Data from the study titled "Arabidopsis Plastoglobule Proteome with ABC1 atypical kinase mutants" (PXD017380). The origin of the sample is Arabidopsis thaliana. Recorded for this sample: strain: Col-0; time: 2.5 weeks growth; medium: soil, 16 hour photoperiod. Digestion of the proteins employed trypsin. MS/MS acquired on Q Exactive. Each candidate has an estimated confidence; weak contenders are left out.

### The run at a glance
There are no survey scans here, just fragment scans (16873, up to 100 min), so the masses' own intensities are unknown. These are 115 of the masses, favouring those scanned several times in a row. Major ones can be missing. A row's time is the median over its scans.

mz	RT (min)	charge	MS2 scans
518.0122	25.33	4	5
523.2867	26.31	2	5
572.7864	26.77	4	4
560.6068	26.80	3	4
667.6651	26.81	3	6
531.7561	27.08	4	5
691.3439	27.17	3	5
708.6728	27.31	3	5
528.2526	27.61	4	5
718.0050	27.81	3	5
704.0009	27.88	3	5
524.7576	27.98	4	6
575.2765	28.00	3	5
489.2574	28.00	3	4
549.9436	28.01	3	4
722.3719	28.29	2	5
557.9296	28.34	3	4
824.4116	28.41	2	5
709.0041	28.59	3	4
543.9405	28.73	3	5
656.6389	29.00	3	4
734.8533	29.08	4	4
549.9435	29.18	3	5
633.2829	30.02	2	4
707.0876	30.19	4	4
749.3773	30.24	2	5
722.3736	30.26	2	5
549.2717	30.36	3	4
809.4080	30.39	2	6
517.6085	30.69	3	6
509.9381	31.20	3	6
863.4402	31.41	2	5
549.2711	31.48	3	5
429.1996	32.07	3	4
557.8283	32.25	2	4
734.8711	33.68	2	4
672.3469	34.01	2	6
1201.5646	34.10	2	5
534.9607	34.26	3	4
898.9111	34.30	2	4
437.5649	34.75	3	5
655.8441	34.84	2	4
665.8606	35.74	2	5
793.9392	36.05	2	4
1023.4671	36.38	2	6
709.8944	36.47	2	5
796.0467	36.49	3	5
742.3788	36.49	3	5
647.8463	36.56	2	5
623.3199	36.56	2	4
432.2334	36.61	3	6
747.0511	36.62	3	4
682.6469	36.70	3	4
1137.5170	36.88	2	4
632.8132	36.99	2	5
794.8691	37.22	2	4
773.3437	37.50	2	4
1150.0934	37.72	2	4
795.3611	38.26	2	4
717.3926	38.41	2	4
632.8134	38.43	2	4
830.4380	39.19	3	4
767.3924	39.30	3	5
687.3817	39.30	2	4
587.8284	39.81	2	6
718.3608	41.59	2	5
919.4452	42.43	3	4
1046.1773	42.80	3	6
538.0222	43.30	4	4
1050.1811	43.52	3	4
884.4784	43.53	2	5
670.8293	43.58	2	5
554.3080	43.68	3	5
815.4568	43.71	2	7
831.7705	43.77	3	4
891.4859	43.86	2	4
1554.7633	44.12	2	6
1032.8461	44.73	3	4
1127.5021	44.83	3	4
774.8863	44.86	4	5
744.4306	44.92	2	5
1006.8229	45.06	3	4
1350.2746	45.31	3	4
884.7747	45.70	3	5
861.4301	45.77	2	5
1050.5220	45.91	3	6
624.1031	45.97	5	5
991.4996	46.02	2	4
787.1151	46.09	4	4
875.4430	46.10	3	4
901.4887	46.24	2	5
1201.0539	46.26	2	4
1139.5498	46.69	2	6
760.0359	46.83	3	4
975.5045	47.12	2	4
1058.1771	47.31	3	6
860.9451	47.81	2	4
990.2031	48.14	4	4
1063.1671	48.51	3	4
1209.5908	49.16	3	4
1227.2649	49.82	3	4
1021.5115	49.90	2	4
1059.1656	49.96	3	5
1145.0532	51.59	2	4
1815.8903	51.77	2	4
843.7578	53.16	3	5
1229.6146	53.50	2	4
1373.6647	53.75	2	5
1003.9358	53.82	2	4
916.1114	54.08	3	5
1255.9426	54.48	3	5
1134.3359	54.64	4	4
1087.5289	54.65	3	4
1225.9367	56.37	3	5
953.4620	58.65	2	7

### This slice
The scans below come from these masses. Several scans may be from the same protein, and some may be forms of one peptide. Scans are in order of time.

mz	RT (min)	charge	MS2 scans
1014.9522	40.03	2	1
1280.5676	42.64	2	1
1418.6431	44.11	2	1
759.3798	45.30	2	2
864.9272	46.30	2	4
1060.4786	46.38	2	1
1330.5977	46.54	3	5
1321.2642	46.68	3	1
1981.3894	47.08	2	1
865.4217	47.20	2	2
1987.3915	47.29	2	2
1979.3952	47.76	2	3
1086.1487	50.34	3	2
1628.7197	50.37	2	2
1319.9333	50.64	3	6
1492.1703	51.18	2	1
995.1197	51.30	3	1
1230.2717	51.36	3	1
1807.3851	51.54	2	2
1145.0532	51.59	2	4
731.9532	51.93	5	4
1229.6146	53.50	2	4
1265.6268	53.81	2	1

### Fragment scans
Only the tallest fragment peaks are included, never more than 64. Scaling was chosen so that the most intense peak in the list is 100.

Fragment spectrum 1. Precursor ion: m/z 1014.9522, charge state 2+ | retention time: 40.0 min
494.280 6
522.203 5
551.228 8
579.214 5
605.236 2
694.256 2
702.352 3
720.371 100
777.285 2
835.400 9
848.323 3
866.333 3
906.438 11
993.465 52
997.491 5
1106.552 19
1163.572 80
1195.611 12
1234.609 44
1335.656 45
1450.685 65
Assigned peaks:
522.203  int DYGW
702.352  y6-18
720.371  y6
777.285  b7-18
835.400  y7
848.323  b8-18
866.333  b8
906.438  y8
993.465  y9
1106.552  y10
1163.572  y11
1234.609  y12
1335.656  y13
1450.685  y14
Assignment: GDYGWDTAGLSADPETFAR
Match probability: 99%
From: Chlorophyll a-b binding protein 2, chloroplastic (LHCB1.1, P0CJ48) (or a close relative)

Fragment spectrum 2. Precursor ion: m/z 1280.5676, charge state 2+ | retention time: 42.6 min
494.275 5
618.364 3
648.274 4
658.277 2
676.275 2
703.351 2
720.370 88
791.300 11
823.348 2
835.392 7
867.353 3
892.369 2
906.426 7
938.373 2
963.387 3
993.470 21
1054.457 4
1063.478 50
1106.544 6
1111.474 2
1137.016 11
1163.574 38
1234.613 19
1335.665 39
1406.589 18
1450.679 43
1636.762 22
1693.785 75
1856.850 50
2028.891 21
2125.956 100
Against scan 1, the neutral mass is about 531.23 Da heavier. The peaks in common include that scan's y7, y8, y9, y10, y11, y12, y13 and y14.
Assigned peaks:
494.275  y4
676.275  int PGDYGW
703.351  y6-17
720.370  y6
835.392  y7
867.353  b8
906.426  y8
993.470  y9
1054.457  y20-18^2+
1063.478  y20^2+
1106.544  y10
1137.016  y21^2+
1163.574  y11
1234.613  y12
1335.665  y13
1450.679  y14
1636.762  y15
1693.785  y16
1856.850  y17
2028.891  y19
2125.956  y20
Assignment: TGEFPGDYGWDTAGLSADPETFAR
Match probability: 99%
From: Chlorophyll a-b binding protein 2, chloroplastic (LHCB1.1, P0CJ48) (or a close relative)

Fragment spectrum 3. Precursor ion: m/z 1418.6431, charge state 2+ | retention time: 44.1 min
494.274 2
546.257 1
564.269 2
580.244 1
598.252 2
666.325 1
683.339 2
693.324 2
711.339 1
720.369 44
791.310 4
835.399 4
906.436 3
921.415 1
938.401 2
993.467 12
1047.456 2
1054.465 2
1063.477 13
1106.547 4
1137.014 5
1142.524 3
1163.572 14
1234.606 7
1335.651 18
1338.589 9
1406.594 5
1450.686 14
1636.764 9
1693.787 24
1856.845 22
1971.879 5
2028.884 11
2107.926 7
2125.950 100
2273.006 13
Against scan 2, the neutral mass is about 276.15 Da heavier. The peaks in common include scan 2's y14, y15, y16, y17, y19, y20, y20^2+ and y21^2+.
Assigned peaks:
494.274  y4
546.257  b5-18
564.269  b5
683.339  a6
693.324  b6-18
711.339  b6
720.369  y6
835.399  y7
906.436  y8
993.467  y9
1054.465  y20-18^2+
1063.477  y20^2+
1106.547  y10
1137.014  y21^2+
1163.572  y11
1234.606  y12
1335.651  y13
1450.686  y14
1636.764  y15
1693.787  y16
1856.845  y17
1971.879  y18
2028.884  y19
2107.926  y20-18
2125.950  y20
2273.006  y21
Assignment: YLTGEFPGDYGWDTAGLSADPETFAR
Match probability: 99%
From: Chlorophyll a-b binding protein 2, chloroplastic (LHCB1.1, P0CJ48) (or a close relative)

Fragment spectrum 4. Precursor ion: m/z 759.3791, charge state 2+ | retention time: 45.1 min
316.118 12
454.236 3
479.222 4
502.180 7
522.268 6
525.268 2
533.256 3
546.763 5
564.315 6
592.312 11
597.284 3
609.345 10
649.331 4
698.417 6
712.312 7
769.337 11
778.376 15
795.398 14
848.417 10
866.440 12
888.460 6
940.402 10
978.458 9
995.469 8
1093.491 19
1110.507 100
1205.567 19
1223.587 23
Assigned peaks:
479.222  b6-17
592.312  b7-17
597.284  int PLGEAE
609.345  b7
649.331  b8-17
778.376  b9-17
795.398  b9
848.417  b10-18
866.440  b10
978.458  b11-17
995.469  b11
1093.491  b12-17
1110.507  b12
1205.567  b13-18
1223.587  b13
Assignment: VAGNGPLGEAEDLLY
Match probability: 85%
From: Chlorophyll a-b binding protein 2, chloroplastic (LHCB1.1, P0CJ48) (or a close relative)

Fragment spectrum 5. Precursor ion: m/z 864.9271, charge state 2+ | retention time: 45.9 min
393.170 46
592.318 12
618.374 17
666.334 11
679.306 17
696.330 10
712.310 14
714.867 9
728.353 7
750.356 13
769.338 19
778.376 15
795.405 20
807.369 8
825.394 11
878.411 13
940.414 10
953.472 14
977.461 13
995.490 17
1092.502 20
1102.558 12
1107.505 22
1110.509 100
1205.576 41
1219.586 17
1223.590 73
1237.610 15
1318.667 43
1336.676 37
Compared with scan 4, the neutral mass is about 211.10 Da heavier. Recurring here: scan 4's b9, b11, b12 and b13.
Assigned peaks:
393.170  y4
592.318  b7-17
778.376  b9-17
795.405  b9
977.461  b11-18
995.490  b11
1092.502  b12-18
1110.509  b12
1205.576  b13-18
1223.590  b13
1318.667  b14-18
1336.676  b14
Assignment: VAGNGPLGEAEDLLYPGG
Match probability: 90%
From: Chlorophyll a-b binding protein 2, chloroplastic (LHCB1.1, P0CJ48) (or a close relative)

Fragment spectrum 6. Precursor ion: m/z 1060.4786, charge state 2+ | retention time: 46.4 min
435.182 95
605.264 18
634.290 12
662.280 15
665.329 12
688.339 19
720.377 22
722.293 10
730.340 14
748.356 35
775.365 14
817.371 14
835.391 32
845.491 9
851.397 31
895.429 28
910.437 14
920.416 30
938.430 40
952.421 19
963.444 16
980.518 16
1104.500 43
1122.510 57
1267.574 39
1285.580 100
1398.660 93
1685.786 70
Assigned peaks:
435.182  y4
665.329  b6
722.293  y7
817.371  y8-18
835.391  y8
851.397  b8
910.437  a9
920.416  b9-18
938.430  b9
1104.500  b11-18
1122.510  b11
1267.574  b12-18
1285.580  b12
1398.660  b13
1685.786  b16
Assignment: YLGPFSGESPSYLTGEFPGD
Match probability: 90%
From: Chlorophyll a-b binding protein 2, chloroplastic (LHCB1.1, P0CJ48) (or a close relative)

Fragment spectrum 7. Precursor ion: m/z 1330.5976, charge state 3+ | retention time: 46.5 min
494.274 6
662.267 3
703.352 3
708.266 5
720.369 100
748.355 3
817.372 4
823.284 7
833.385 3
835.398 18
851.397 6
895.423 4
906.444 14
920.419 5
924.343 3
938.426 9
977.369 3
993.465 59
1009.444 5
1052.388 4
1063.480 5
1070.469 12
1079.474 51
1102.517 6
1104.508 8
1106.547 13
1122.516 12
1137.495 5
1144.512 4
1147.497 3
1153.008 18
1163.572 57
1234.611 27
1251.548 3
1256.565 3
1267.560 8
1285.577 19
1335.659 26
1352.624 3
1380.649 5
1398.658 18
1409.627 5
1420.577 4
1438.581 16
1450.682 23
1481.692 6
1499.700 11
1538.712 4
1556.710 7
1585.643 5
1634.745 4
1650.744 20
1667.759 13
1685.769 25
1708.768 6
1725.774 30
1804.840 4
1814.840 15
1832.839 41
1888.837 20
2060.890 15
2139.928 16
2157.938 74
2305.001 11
Relative to scan 3, the neutral mass is about 1153.50 Da heavier. The peaks in common include scan 3's y6, y7, y9, y10, y11, y12, y13 and y14.
Assigned peaks:
494.274  y4
708.266  int PGDYGW[+31.9898]
720.369  y6
833.385  b8-18
835.398  y7
851.397  b8
920.419  b9-18
938.426  b9
993.465  y9
1070.469  y20-18^2+
1079.474  y20^2+
1104.508  b11-18
1106.547  y10
1122.516  b11
1153.008  y21^2+
1163.572  y11
1234.611  y12
1267.560  b12-18
1285.577  b12
1335.659  y13
1380.649  b13-18
1398.658  b13
1450.682  y14
1481.692  b14-18
1499.700  b14
1538.712  b15-18
1650.744  y15-18
1667.759  b16-18
1685.769  b16
1725.774  y16
1804.840  a17
1814.840  b17-18
1832.839  b17
1888.837  y17
2060.890  y19
2139.928  y20-18
2157.938  y20
2305.001  y21
Assignment: YLGPFSGESPSYLTGEFPGDYGW[+31.9898]DTAGLSADPETFAR
Match probability: 90%
From: Chlorophyll a-b binding protein 2, chloroplastic (LHCB1.1, P0CJ48) (or a close relative)

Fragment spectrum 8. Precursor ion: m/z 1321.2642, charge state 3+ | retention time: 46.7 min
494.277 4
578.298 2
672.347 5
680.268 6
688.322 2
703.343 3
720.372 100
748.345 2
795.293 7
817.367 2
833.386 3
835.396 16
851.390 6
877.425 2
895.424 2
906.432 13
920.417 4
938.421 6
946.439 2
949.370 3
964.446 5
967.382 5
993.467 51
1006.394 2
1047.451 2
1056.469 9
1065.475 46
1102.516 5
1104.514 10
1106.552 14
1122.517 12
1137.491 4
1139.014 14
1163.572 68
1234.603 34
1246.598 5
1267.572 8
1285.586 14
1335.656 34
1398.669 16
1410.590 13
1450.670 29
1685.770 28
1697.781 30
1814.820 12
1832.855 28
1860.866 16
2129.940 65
Compared with scan 7, this peptide measures about 28.00 Da lighter. Recurring here: scan 7's y6, y7, y9, y10, y11, y12, y13 and y14. Shifted by that mass, divided by the ion's charge: that scan's y16 to 1697.781, y17 to 1860.866, y20 to 2129.940, y20^2+ to 1065.475, y21^2+ to 1139.014.
Assigned peaks:
494.277  y4
578.298  b5
680.268  int PGDYGW[+3.9949]
703.343  y6-17
720.372  y6
833.386  b8-18
835.396  y7
851.390  b8
906.432  y8
920.417  b9-18
938.421  b9
993.467  y9
1056.469  y20-18^2+
1065.475  y20^2+
1104.514  b11-18
1106.552  y10
1122.517  b11
1139.014  y21^2+
1163.572  y11
1234.603  y12
1267.572  b12-18
1285.586  b12
1335.656  y13
1398.669  b13
1450.670  y14
1685.770  b16
1697.781  y16
1814.820  y34^2+
1832.855  b17
1860.866  y17
2129.940  y20
Assignment: YLGPFSGESPSYLTGEFPGDYGW[+3.9949]DTAGLSADPETFAR
Match probability: 85%
From: Chlorophyll a-b binding protein 2, chloroplastic (LHCB1.1, P0CJ48) (or a close relative)

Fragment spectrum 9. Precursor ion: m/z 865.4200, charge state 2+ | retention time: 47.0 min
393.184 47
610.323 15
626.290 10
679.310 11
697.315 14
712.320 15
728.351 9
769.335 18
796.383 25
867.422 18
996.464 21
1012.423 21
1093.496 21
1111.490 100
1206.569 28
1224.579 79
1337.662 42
Assigned peaks:
393.184  y4
610.323  b7
796.383  b9
867.422  b10
996.464  b11
1093.496  b12-18
1111.490  b12
1206.569  b13-18
1224.579  b13
1337.662  b14
Assignment: VAGDGPLGEAEDLLYPGG
Match probability: 90%
From: Chlorophyll a-b binding protein 2, chloroplastic (LHCB1.1, P0CJ48) (or a close relative)

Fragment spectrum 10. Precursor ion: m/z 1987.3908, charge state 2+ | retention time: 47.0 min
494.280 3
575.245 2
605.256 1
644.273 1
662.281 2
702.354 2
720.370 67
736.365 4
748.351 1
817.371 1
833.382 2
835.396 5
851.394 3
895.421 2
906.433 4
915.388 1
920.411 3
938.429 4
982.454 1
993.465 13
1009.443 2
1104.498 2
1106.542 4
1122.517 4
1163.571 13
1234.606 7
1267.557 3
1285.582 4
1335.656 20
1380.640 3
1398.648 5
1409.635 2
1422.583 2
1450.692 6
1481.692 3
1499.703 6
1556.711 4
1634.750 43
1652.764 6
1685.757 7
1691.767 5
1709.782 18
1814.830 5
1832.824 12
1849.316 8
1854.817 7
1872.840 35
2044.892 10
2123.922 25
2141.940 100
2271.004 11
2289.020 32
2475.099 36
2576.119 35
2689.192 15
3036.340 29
Compared with scan 8, the neutral mass is about 12.00 Da heavier. Recurring here: scan 8's y7, y8, y9, y10, y11, y12, y13 and y14. Moved by the same mass: that scan's y16 to 1709.782, y17 to 1872.840, y20 to 2141.940.
Assigned peaks:
494.280  y4
605.256  int PFSGES
702.354  y6-18
720.370  y6
817.371  y7-18
833.382  b8-18
835.396  y7
851.394  b8
906.433  y8
920.411  b9-18
938.429  b9
993.465  y9
1104.498  b11-18
1106.542  y10
1122.517  b11
1163.571  y11
1234.606  y12
1267.557  b12-18
1285.582  b12
1335.656  y13
1380.640  b13-18
1398.648  b13
1450.692  y14
1481.692  b14-18
1499.703  b14
1556.711  b15
1634.750  y15-18
1652.764  y15
1685.757  b16
1691.767  y16-18
1709.782  y16
1814.830  b17-18
1832.824  b17
1849.316  y35^2+
1854.817  y17-18
1872.840  y17
2044.892  y19
2123.922  y20-18
2141.940  y20
2271.004  y21-18
2289.020  y21
2475.099  y23
2576.119  y24
2689.192  y25
3036.340  y28
Assignment: YLGPFSGESPSYLTGEFPGDYGW[+15.9949]DTAGLSADPETFAR
Match probability: 90%
From: Chlorophyll a-b binding protein 2, chloroplastic (LHCB1.1, P0CJ48) (or a close relative)

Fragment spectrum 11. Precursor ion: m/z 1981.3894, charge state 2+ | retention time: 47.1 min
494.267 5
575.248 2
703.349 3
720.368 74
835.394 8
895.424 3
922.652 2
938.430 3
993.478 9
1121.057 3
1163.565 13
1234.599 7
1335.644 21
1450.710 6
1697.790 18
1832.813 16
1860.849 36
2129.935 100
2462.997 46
Assigned peaks:
494.267  y4
703.349  y6-17
720.368  y6
835.394  y7
938.430  b9
993.478  y9
1163.565  y11
1234.599  y12
1335.644  y13
1697.790  y16
1832.813  b17
1860.849  y17
2129.935  y20
Assignment: YLGPFSGESPSYLTGEFPGDYGW[+3.9949]DTAGLSADPETFAR
Match probability: 40%
From: Chlorophyll a-b binding protein 2, chloroplastic (LHCB1.1, P0CJ48) (or a close relative), if the peptide is right

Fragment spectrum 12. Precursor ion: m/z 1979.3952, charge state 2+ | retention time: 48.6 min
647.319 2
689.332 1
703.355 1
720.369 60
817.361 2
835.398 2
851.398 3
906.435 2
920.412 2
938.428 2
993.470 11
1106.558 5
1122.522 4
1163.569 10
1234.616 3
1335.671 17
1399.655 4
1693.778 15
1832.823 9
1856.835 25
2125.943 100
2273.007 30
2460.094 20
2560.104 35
Compared with scan 8, this peptide measures about 3.99 Da lighter. Recurring here: scan 8's y6, y7, y8, y9, y10, y11, y12 and y13. Shifted by that mass: that scan's y16 to 1693.778, y17 to 1856.835, y20 to 2125.943.
Assigned peaks:
647.319  b6-18
720.369  y6
835.398  y7
851.398  b8
906.435  y8
920.412  b9-18
938.428  b9
993.470  y9
1106.558  y10
1122.522  b11
1163.569  y11
1234.616  y12
1335.671  y13
1693.778  y16
1832.823  b17
1856.835  y17
2125.943  y20
2273.007  y21
2560.104  y24
Assignment: YLGPFSGESPSYLTGEFPGDYGWDTAGLSADPETFAR
Match probability: 90%
From: Chlorophyll a-b binding protein 2, chloroplastic (LHCB1.1, P0CJ48) (or a close relative)

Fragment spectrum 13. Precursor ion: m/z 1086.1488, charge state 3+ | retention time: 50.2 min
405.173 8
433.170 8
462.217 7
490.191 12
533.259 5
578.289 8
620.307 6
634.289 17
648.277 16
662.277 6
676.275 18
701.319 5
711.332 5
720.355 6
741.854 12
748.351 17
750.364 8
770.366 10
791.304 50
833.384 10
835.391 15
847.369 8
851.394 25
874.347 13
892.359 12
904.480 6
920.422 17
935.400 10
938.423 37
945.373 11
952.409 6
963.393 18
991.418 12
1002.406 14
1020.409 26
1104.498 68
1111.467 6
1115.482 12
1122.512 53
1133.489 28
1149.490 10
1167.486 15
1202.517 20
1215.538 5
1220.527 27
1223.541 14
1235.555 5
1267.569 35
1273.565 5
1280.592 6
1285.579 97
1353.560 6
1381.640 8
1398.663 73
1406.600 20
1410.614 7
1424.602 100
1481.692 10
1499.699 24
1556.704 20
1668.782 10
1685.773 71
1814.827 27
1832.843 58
Against scan 12, this peptide measures about 701.35 Da lighter. Recurring here: scan 12's b8, b9, b11 and b17. Shifted by that mass: scan 12's y11 to 462.217 (y5 here), y12 to 533.259 (y6 here), y20 to 1424.602 (y14 here).
Assigned peaks:
433.170  int PGDY
462.217  y5
490.191  int PGDYG
533.259  y6
578.289  b5
676.275  int PGDYGW
833.384  b8-18
851.394  b8
920.422  b9-18
935.400  y9
938.423  b9
1104.498  b11-18
1122.512  b11
1267.569  b12-18
1285.579  b12
1398.663  b13
1406.600  y14-18
1424.602  y14
1481.692  b14-18
1499.699  b14
1556.704  b15
1685.773  b16
1814.827  b17-18
1832.843  b17
Assignment: YLGPFSGESPSYLTGEFPGDYGWDTAGLSAD
Match probability: 90%
From: Chlorophyll a-b binding protein 2, chloroplastic (LHCB1.1, P0CJ48) (or a close relative)

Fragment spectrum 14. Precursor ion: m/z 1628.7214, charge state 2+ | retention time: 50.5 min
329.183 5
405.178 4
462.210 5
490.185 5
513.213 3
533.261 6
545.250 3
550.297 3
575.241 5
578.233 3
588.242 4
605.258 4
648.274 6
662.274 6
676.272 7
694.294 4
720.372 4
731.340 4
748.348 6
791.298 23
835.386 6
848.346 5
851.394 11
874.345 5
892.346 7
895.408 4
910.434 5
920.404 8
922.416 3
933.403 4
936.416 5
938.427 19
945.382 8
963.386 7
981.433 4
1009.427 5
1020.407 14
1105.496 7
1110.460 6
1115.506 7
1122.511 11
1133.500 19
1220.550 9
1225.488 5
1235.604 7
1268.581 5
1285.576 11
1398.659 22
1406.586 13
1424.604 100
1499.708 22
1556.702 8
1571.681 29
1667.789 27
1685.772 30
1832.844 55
The same neutral mass as scan 13, at another charge and at about the same time. Shared peaks include scan 13's b11, b12, b13, b14, b16, b17, y6 and y14.
Assigned peaks:
329.183  int AGLS
533.261  y6
605.258  int PFSGES
676.272  int PGDYGW
851.394  b8
910.434  a9
938.427  b9
1122.511  b11
1285.576  b12
1398.659  b13
1406.586  y14-18
1424.604  y14
1499.708  b14
1571.681  y15
1685.772  b16
1832.844  b17
Assignment: YLGPFSGESPSYLTGEFPGDYGWDTAGLSAD
Match probability: 90%
From: Chlorophyll a-b binding protein 2, chloroplastic (LHCB1.1, P0CJ48) (or a close relative)

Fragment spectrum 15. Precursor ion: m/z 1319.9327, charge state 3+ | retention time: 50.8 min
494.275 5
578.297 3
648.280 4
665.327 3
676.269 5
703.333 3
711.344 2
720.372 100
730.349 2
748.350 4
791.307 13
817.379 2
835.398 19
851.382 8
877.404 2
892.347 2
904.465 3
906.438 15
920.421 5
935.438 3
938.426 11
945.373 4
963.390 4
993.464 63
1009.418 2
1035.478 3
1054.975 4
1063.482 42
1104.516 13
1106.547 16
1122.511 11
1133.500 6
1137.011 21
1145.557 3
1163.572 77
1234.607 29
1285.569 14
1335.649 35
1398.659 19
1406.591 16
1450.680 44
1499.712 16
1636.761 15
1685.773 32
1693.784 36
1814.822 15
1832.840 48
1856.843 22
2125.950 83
Same neutral mass as scan 12, in a different charge state, but 2 min later. Shared peaks include that scan's y9, y10, y11, y12, y13, y16, y17 and y20.
Assigned peaks:
494.275  y4
578.297  b5
665.327  b6
676.269  int PGDYGW
720.372  y6
817.379  y7-18
835.398  y7
906.438  y8
920.421  b9-18
938.426  b9
993.464  y9
1035.478  b10
1054.975  y20-17^2+
1063.482  y20^2+
1106.547  y10
1122.511  b11
1137.011  y21^2+
1145.557  y11-18
1163.572  y11
1234.607  y12
1285.569  b12
1335.649  y13
1398.659  b13
1450.680  y14
1499.712  b14
1636.761  y15
1685.773  b16
1693.784  y16
1814.822  b17-18
1832.840  b17
1856.843  y17
2125.950  y20
Assignment: YLGPFSGESPSYLTGEFPGDYGWDTAGLSADPETFAR
Match probability: 99%
From: Chlorophyll a-b binding protein 2, chloroplastic (LHCB1.1, P0CJ48) (or a close relative)

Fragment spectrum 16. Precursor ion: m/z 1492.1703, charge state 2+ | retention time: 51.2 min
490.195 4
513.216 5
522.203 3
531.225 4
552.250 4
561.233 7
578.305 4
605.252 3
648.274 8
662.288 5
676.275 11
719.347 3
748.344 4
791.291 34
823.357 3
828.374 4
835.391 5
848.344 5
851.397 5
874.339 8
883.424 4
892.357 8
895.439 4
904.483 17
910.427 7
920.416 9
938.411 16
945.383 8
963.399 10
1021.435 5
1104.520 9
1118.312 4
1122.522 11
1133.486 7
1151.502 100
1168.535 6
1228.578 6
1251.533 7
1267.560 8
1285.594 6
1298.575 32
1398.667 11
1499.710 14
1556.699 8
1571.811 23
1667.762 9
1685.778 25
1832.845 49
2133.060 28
Compared with scan 13, this peptide measures about 273.10 Da lighter. Shared peaks include that scan's b8, b11, b12, b13, b14, b16 and b17. Shifted by that mass: that scan's y14 to 1151.502 (y11 here).
Assigned peaks:
490.195  int PGDYG
522.203  int DYGW
578.305  b5
676.275  int PGDYGW
719.347  y7
851.397  b8
920.416  b9-18
1104.520  b11-18
1122.522  b11
1133.486  y11-18
1151.502  y11
1267.560  b12-18
1285.594  b12
1298.575  y12
1398.667  b13
1499.710  b14
1667.762  b16-18
1685.778  b16
1832.845  b17
Assignment: YLGPFSGESPSYLTGEFPGDYGWDTAGL
Match probability: 90%
From: Chlorophyll a-b binding protein 2, chloroplastic (LHCB1.1, P0CJ48) (or a close relative)

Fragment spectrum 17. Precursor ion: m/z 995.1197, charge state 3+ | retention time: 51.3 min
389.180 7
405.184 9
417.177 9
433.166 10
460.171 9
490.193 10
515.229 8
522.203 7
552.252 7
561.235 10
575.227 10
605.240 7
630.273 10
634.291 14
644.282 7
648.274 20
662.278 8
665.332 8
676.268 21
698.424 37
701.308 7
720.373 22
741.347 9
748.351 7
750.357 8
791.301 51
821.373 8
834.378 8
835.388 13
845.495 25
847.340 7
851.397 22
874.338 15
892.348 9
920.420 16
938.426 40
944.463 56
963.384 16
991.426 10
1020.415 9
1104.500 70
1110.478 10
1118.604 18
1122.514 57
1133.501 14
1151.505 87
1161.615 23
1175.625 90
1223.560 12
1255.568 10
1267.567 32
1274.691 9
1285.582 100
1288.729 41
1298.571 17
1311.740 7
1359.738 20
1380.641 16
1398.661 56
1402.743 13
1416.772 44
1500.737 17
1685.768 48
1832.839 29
The same neutral mass as scan 16, in a different charge state and at about the same time. The peaks in common include scan 16's b8, b11, b12, b13, b16, b17, y11 and y12.
Assigned peaks:
389.180  int GPFS
417.177  int FPGD
490.193  int PGDYG
522.203  int DYGW
665.332  b6
851.397  b8
920.420  b9-18
938.426  b9
1104.500  b11-18
1122.514  b11
1133.501  y11-18
1151.505  y11
1267.567  b12-18
1285.582  b12
1298.571  y12
1380.641  b13-18
1398.661  b13
1685.768  b16
1832.839  b17
Assignment: YLGPFSGESPSYLTGEFPGDYGWDTAGL
Match probability: 90%
From: Chlorophyll a-b binding protein 2, chloroplastic (LHCB1.1, P0CJ48) (or a close relative)

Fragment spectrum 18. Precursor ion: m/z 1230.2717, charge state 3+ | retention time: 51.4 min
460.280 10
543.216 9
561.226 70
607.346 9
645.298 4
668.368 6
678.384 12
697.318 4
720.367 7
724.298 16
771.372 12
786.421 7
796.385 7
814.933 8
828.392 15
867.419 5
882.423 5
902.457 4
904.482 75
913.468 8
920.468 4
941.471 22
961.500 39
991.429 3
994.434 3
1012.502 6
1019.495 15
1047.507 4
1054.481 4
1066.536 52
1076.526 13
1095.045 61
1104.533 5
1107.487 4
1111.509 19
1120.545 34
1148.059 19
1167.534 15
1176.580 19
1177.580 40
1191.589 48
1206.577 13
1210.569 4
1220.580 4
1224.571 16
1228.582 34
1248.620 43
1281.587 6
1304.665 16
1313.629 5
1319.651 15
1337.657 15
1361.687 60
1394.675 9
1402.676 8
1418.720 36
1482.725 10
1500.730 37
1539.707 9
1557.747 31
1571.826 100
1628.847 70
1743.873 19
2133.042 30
Assigned peaks:
460.280  y4
607.346  y5
678.384  y6
796.385  b9
814.933  y15^2+
867.419  b10
961.500  y8
1076.526  y9
1095.045  y21^2+
1111.509  b12
1176.580  y22^2+
1177.580  y10
1206.577  b13-18
1224.571  b13
1248.620  y11
1319.651  b14-18
1337.657  b14
1361.687  y12
1402.676  y26-18^2+
1418.720  y13
1482.725  b15-18
1500.730  b15
1628.847  y15
1743.873  y16
Assignment: VAGDGPLGEAEDLLYPGGSFDPLGLATDPE[+57.0215]AFAELK
Match probability: 25%
Runners-up: VAGDGPLGEAEDLLYPGGSFDPLGLATD[+57.0215]PEAFAELK [10%]
These differ only in where the modification sits.
From: Chlorophyll a-b binding protein 2, chloroplastic (LHCB1.1, P0CJ48) (or a close relative), if the peptide is right

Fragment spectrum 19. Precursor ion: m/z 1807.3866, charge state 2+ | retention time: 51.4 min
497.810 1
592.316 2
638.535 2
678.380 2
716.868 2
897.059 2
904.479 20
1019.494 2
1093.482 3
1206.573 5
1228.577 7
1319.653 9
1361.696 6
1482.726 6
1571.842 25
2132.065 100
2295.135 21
Assigned peaks:
592.316  b7
678.380  y6
904.479  y8
1019.494  y9
1093.482  b12
1206.573  b13
1319.653  b14
1361.696  y13
1482.726  b15
1571.842  y15
2132.065  y21
2295.135  y22
Assignment: VAGD[-18.0106]GPLGEAEDLLYPGGSFDPLGLATDPEAFAELK
Match probability: 25%
Runners-up: VAGDGPLGEAED[-18.0106]LLYPGGSFDPLGLATDPEAFAELK [10%]
These differ only in where the modification sits.
From: Chlorophyll a-b binding protein 2, chloroplastic (LHCB1.1, P0CJ48) (or a close relative), if the peptide is right

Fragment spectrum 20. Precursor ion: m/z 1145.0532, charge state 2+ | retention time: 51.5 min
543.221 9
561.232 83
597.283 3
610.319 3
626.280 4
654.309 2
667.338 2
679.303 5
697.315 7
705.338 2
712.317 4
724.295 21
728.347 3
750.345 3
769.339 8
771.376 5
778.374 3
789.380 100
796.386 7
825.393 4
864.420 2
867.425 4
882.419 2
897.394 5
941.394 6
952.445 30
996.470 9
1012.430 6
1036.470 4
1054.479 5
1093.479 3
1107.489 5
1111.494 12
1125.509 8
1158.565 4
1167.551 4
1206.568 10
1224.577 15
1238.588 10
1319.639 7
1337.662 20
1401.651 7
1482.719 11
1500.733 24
Against scan 9, the neutral mass is about 559.27 Da heavier. Shared peaks include scan 9's b7, b9, b10, b11, b12, b13 and b14. Shifted by that mass: scan 9's y4 to 952.445 (y9 here).
Assigned peaks:
561.232  int PGGSFD
610.319  b7
667.338  b8
771.376  y8-18
778.374  b9-18
789.380  y8
796.386  b9
867.425  b10
952.445  y9
996.470  b11
1093.479  b12-18
1111.494  b12
1206.568  b13-18
1224.577  b13
1337.662  b14
1482.719  b15-18
1500.733  b15
Assignment: VAGDGPLGEAEDLLYPGGSFDPL
Match probability: 90%
From: Chlorophyll a-b binding protein 2, chloroplastic (LHCB1.1, P0CJ48) (or a close relative)

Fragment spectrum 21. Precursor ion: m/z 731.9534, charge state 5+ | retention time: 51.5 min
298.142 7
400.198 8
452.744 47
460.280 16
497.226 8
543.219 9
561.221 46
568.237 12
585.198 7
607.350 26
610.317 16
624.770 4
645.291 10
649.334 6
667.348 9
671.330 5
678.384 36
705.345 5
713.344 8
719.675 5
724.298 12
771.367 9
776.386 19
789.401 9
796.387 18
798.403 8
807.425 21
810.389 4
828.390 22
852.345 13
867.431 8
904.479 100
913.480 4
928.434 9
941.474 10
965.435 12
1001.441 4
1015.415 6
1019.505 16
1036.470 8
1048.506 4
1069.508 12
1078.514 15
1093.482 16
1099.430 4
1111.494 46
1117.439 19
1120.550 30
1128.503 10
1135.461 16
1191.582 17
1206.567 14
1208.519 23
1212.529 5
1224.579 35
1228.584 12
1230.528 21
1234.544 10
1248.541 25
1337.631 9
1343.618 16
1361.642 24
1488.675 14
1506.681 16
Assigned peaks:
298.142  int PEA
452.744  y8^2+
460.280  y4
497.226  b6
607.350  y5
610.317  b7
645.291  int PEAFAE
649.334  b8-18
667.348  b8
678.384  y6
789.401  y7-18
796.387  b9
807.425  y7
867.431  b10
904.479  y8
1019.505  y9
1117.439  b12-18
1120.550  y10
1135.461  b12
1191.582  y11
1230.528  b13-18
1248.541  b13
1343.618  b14-18
1361.642  b14
1506.681  b15-18
Assignment: VAGDGPLGEAEDLLYPGGSFDPLGLATDPEAFAELK and an aluminium ion in place of three protons (+23.958 Da), position not fixed by the fragments
Match probability: 40%
From: Chlorophyll a-b binding protein 2, chloroplastic (LHCB1.1, P0CJ48) (or a close relative), if the peptide is right

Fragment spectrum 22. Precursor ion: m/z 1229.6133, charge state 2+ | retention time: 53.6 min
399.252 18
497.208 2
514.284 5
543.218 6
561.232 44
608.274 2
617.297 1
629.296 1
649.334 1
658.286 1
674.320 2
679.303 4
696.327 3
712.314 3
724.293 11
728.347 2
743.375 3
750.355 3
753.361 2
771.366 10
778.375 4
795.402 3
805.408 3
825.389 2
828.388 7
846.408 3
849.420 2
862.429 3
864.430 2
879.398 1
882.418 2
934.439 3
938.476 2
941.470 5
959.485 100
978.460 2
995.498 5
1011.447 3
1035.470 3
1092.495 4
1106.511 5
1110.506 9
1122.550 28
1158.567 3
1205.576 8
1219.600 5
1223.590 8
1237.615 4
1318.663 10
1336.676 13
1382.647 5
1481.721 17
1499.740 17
Compared with scan 5, this peptide measures about 729.37 Da heavier. Recurring here: scan 5's b9, b12, b13 and b14. Moved by the same mass: that scan's y4 to 1122.550 (y11 here).
Assigned peaks:
514.284  y5
561.232  int PGGSFD
649.334  b8-17
778.375  b9-17
795.402  b9
805.408  y8
849.420  b10-17
862.429  y9
941.470  y10-18
959.485  y10
978.460  b11-17
1092.495  b12-18
1110.506  b12
1122.550  y11
1205.576  b13-18
1223.590  b13
1318.663  b14-18
1336.676  b14
1481.721  b15-18
1499.740  b15
Assignment: VAGNGPLGEAEDLLYPGGSFDPLGL
Match probability: 90%
From: Chlorophyll a-b binding protein 2, chloroplastic (LHCB1.1, P0CJ48) (or a close relative)

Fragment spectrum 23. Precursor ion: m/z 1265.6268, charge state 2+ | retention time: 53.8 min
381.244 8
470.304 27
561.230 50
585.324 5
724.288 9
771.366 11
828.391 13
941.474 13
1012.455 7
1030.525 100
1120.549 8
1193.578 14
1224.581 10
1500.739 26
Compared with scan 20, this peptide measures about 241.15 Da heavier. Shared peaks include scan 20's b13 and b15. Moved by the same mass: scan 20's y8 to 1030.525 (y11 here), y9 to 1193.578 (y12 here).
Assigned peaks:
470.304  y5
561.230  int PGGSFD
585.324  y6
1030.525  y11
1193.578  y12
1224.581  b13
1500.739  b15
Assignment: VAGDGPLGEAEDLLYPGGSFDPLGLA
Match probability: 60%
From: Chlorophyll a-b binding protein 2, chloroplastic (LHCB1.1, P0CJ48) (or a close relative), if the peptide is right

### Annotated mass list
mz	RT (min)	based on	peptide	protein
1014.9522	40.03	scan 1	GDYGWDTAGLSADPETFAR	LHCB1.1 (or a close relative)
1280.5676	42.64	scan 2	TGEFPGDYGWDTAGLSADPETFAR	LHCB1.1 (or a close relative)
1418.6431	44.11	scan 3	YLTGEFPGDYGWDTAGLSADPETFAR	LHCB1.1 (or a close relative)
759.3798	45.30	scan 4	VAGNGPLGEAEDLLY	LHCB1.1 (or a close relative)
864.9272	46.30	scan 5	VAGNGPLGEAEDLLYPGG	LHCB1.1 (or a close relative)
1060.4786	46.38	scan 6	YLGPFSGESPSYLTGEFPGD	LHCB1.1 (or a close relative)
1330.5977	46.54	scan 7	YLGPFSGESPSYLTGEFPGDYGW[+31.9898]DTAGLSADPETFAR	LHCB1.1 (or a close relative)
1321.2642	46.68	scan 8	YLGPFSGESPSYLTGEFPGDYGW[+3.9949]DTAGLSADPETFAR	LHCB1.1 (or a close relative)
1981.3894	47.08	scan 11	YLGPFSGESPSYLTGEFPGDYGW[+3.9949]DTAGLSADPETFAR (only a guess)	LHCB1.1 (or a close relative), if the peptide is right
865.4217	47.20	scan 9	VAGDGPLGEAEDLLYPGG	LHCB1.1 (or a close relative)
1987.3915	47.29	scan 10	YLGPFSGESPSYLTGEFPGDYGW[+15.9949]DTAGLSADPETFAR	LHCB1.1 (or a close relative)
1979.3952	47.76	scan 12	YLGPFSGESPSYLTGEFPGDYGWDTAGLSADPETFAR	LHCB1.1 (or a close relative)
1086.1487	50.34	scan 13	YLGPFSGESPSYLTGEFPGDYGWDTAGLSAD	LHCB1.1 (or a close relative)
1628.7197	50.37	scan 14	YLGPFSGESPSYLTGEFPGDYGWDTAGLSAD	LHCB1.1 (or a close relative)
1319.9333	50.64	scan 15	YLGPFSGESPSYLTGEFPGDYGWDTAGLSADPETFAR	LHCB1.1 (or a close relative)
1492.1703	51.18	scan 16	YLGPFSGESPSYLTGEFPGDYGWDTAGL	LHCB1.1 (or a close relative)
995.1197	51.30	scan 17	YLGPFSGESPSYLTGEFPGDYGWDTAGL	LHCB1.1 (or a close relative)
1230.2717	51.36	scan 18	VAGDGPLGEAEDLLYPGGSFDPLGLATDPE[+57.0215]AFAELK (only a guess)	LHCB1.1 (or a close relative), if the peptide is right
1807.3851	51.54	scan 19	VAGD[-18.0106]GPLGEAEDLLYPGGSFDPLGLATDPEAFAELK (only a guess)	LHCB1.1 (or a close relative), if the peptide is right
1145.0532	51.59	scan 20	VAGDGPLGEAEDLLYPGGSFDPL	LHCB1.1 (or a close relative)
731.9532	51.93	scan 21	VAGDGPLGEAEDLLYPGGSFDPLGLATDPEAFAELK + an aluminium ion in place of three protons (+23.958 Da) (site open) (only a guess)	LHCB1.1 (or a close relative), if the peptide is right
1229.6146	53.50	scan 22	VAGNGPLGEAEDLLYPGGSFDPLGL	LHCB1.1 (or a close relative)
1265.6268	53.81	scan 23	VAGDGPLGEAEDLLYPGGSFDPLGLA (uncertain)	LHCB1.1 (or a close relative), if the peptide is right

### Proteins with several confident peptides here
- Scans 1, 2, 3, 4, 5, 6, 7, 8, 9, 10, 12, 13, 14, 15, 16, 17, 20 and 22: 12 peptides of Chlorophyll a-b binding protein 2, chloroplastic (LHCB1.1, P0CJ48). These scans cover residues 58-94 and 177-201 of its 267 residues. Each could also come from a close relative. Scans 11, 18, 19, 21 and 23 may belong here too.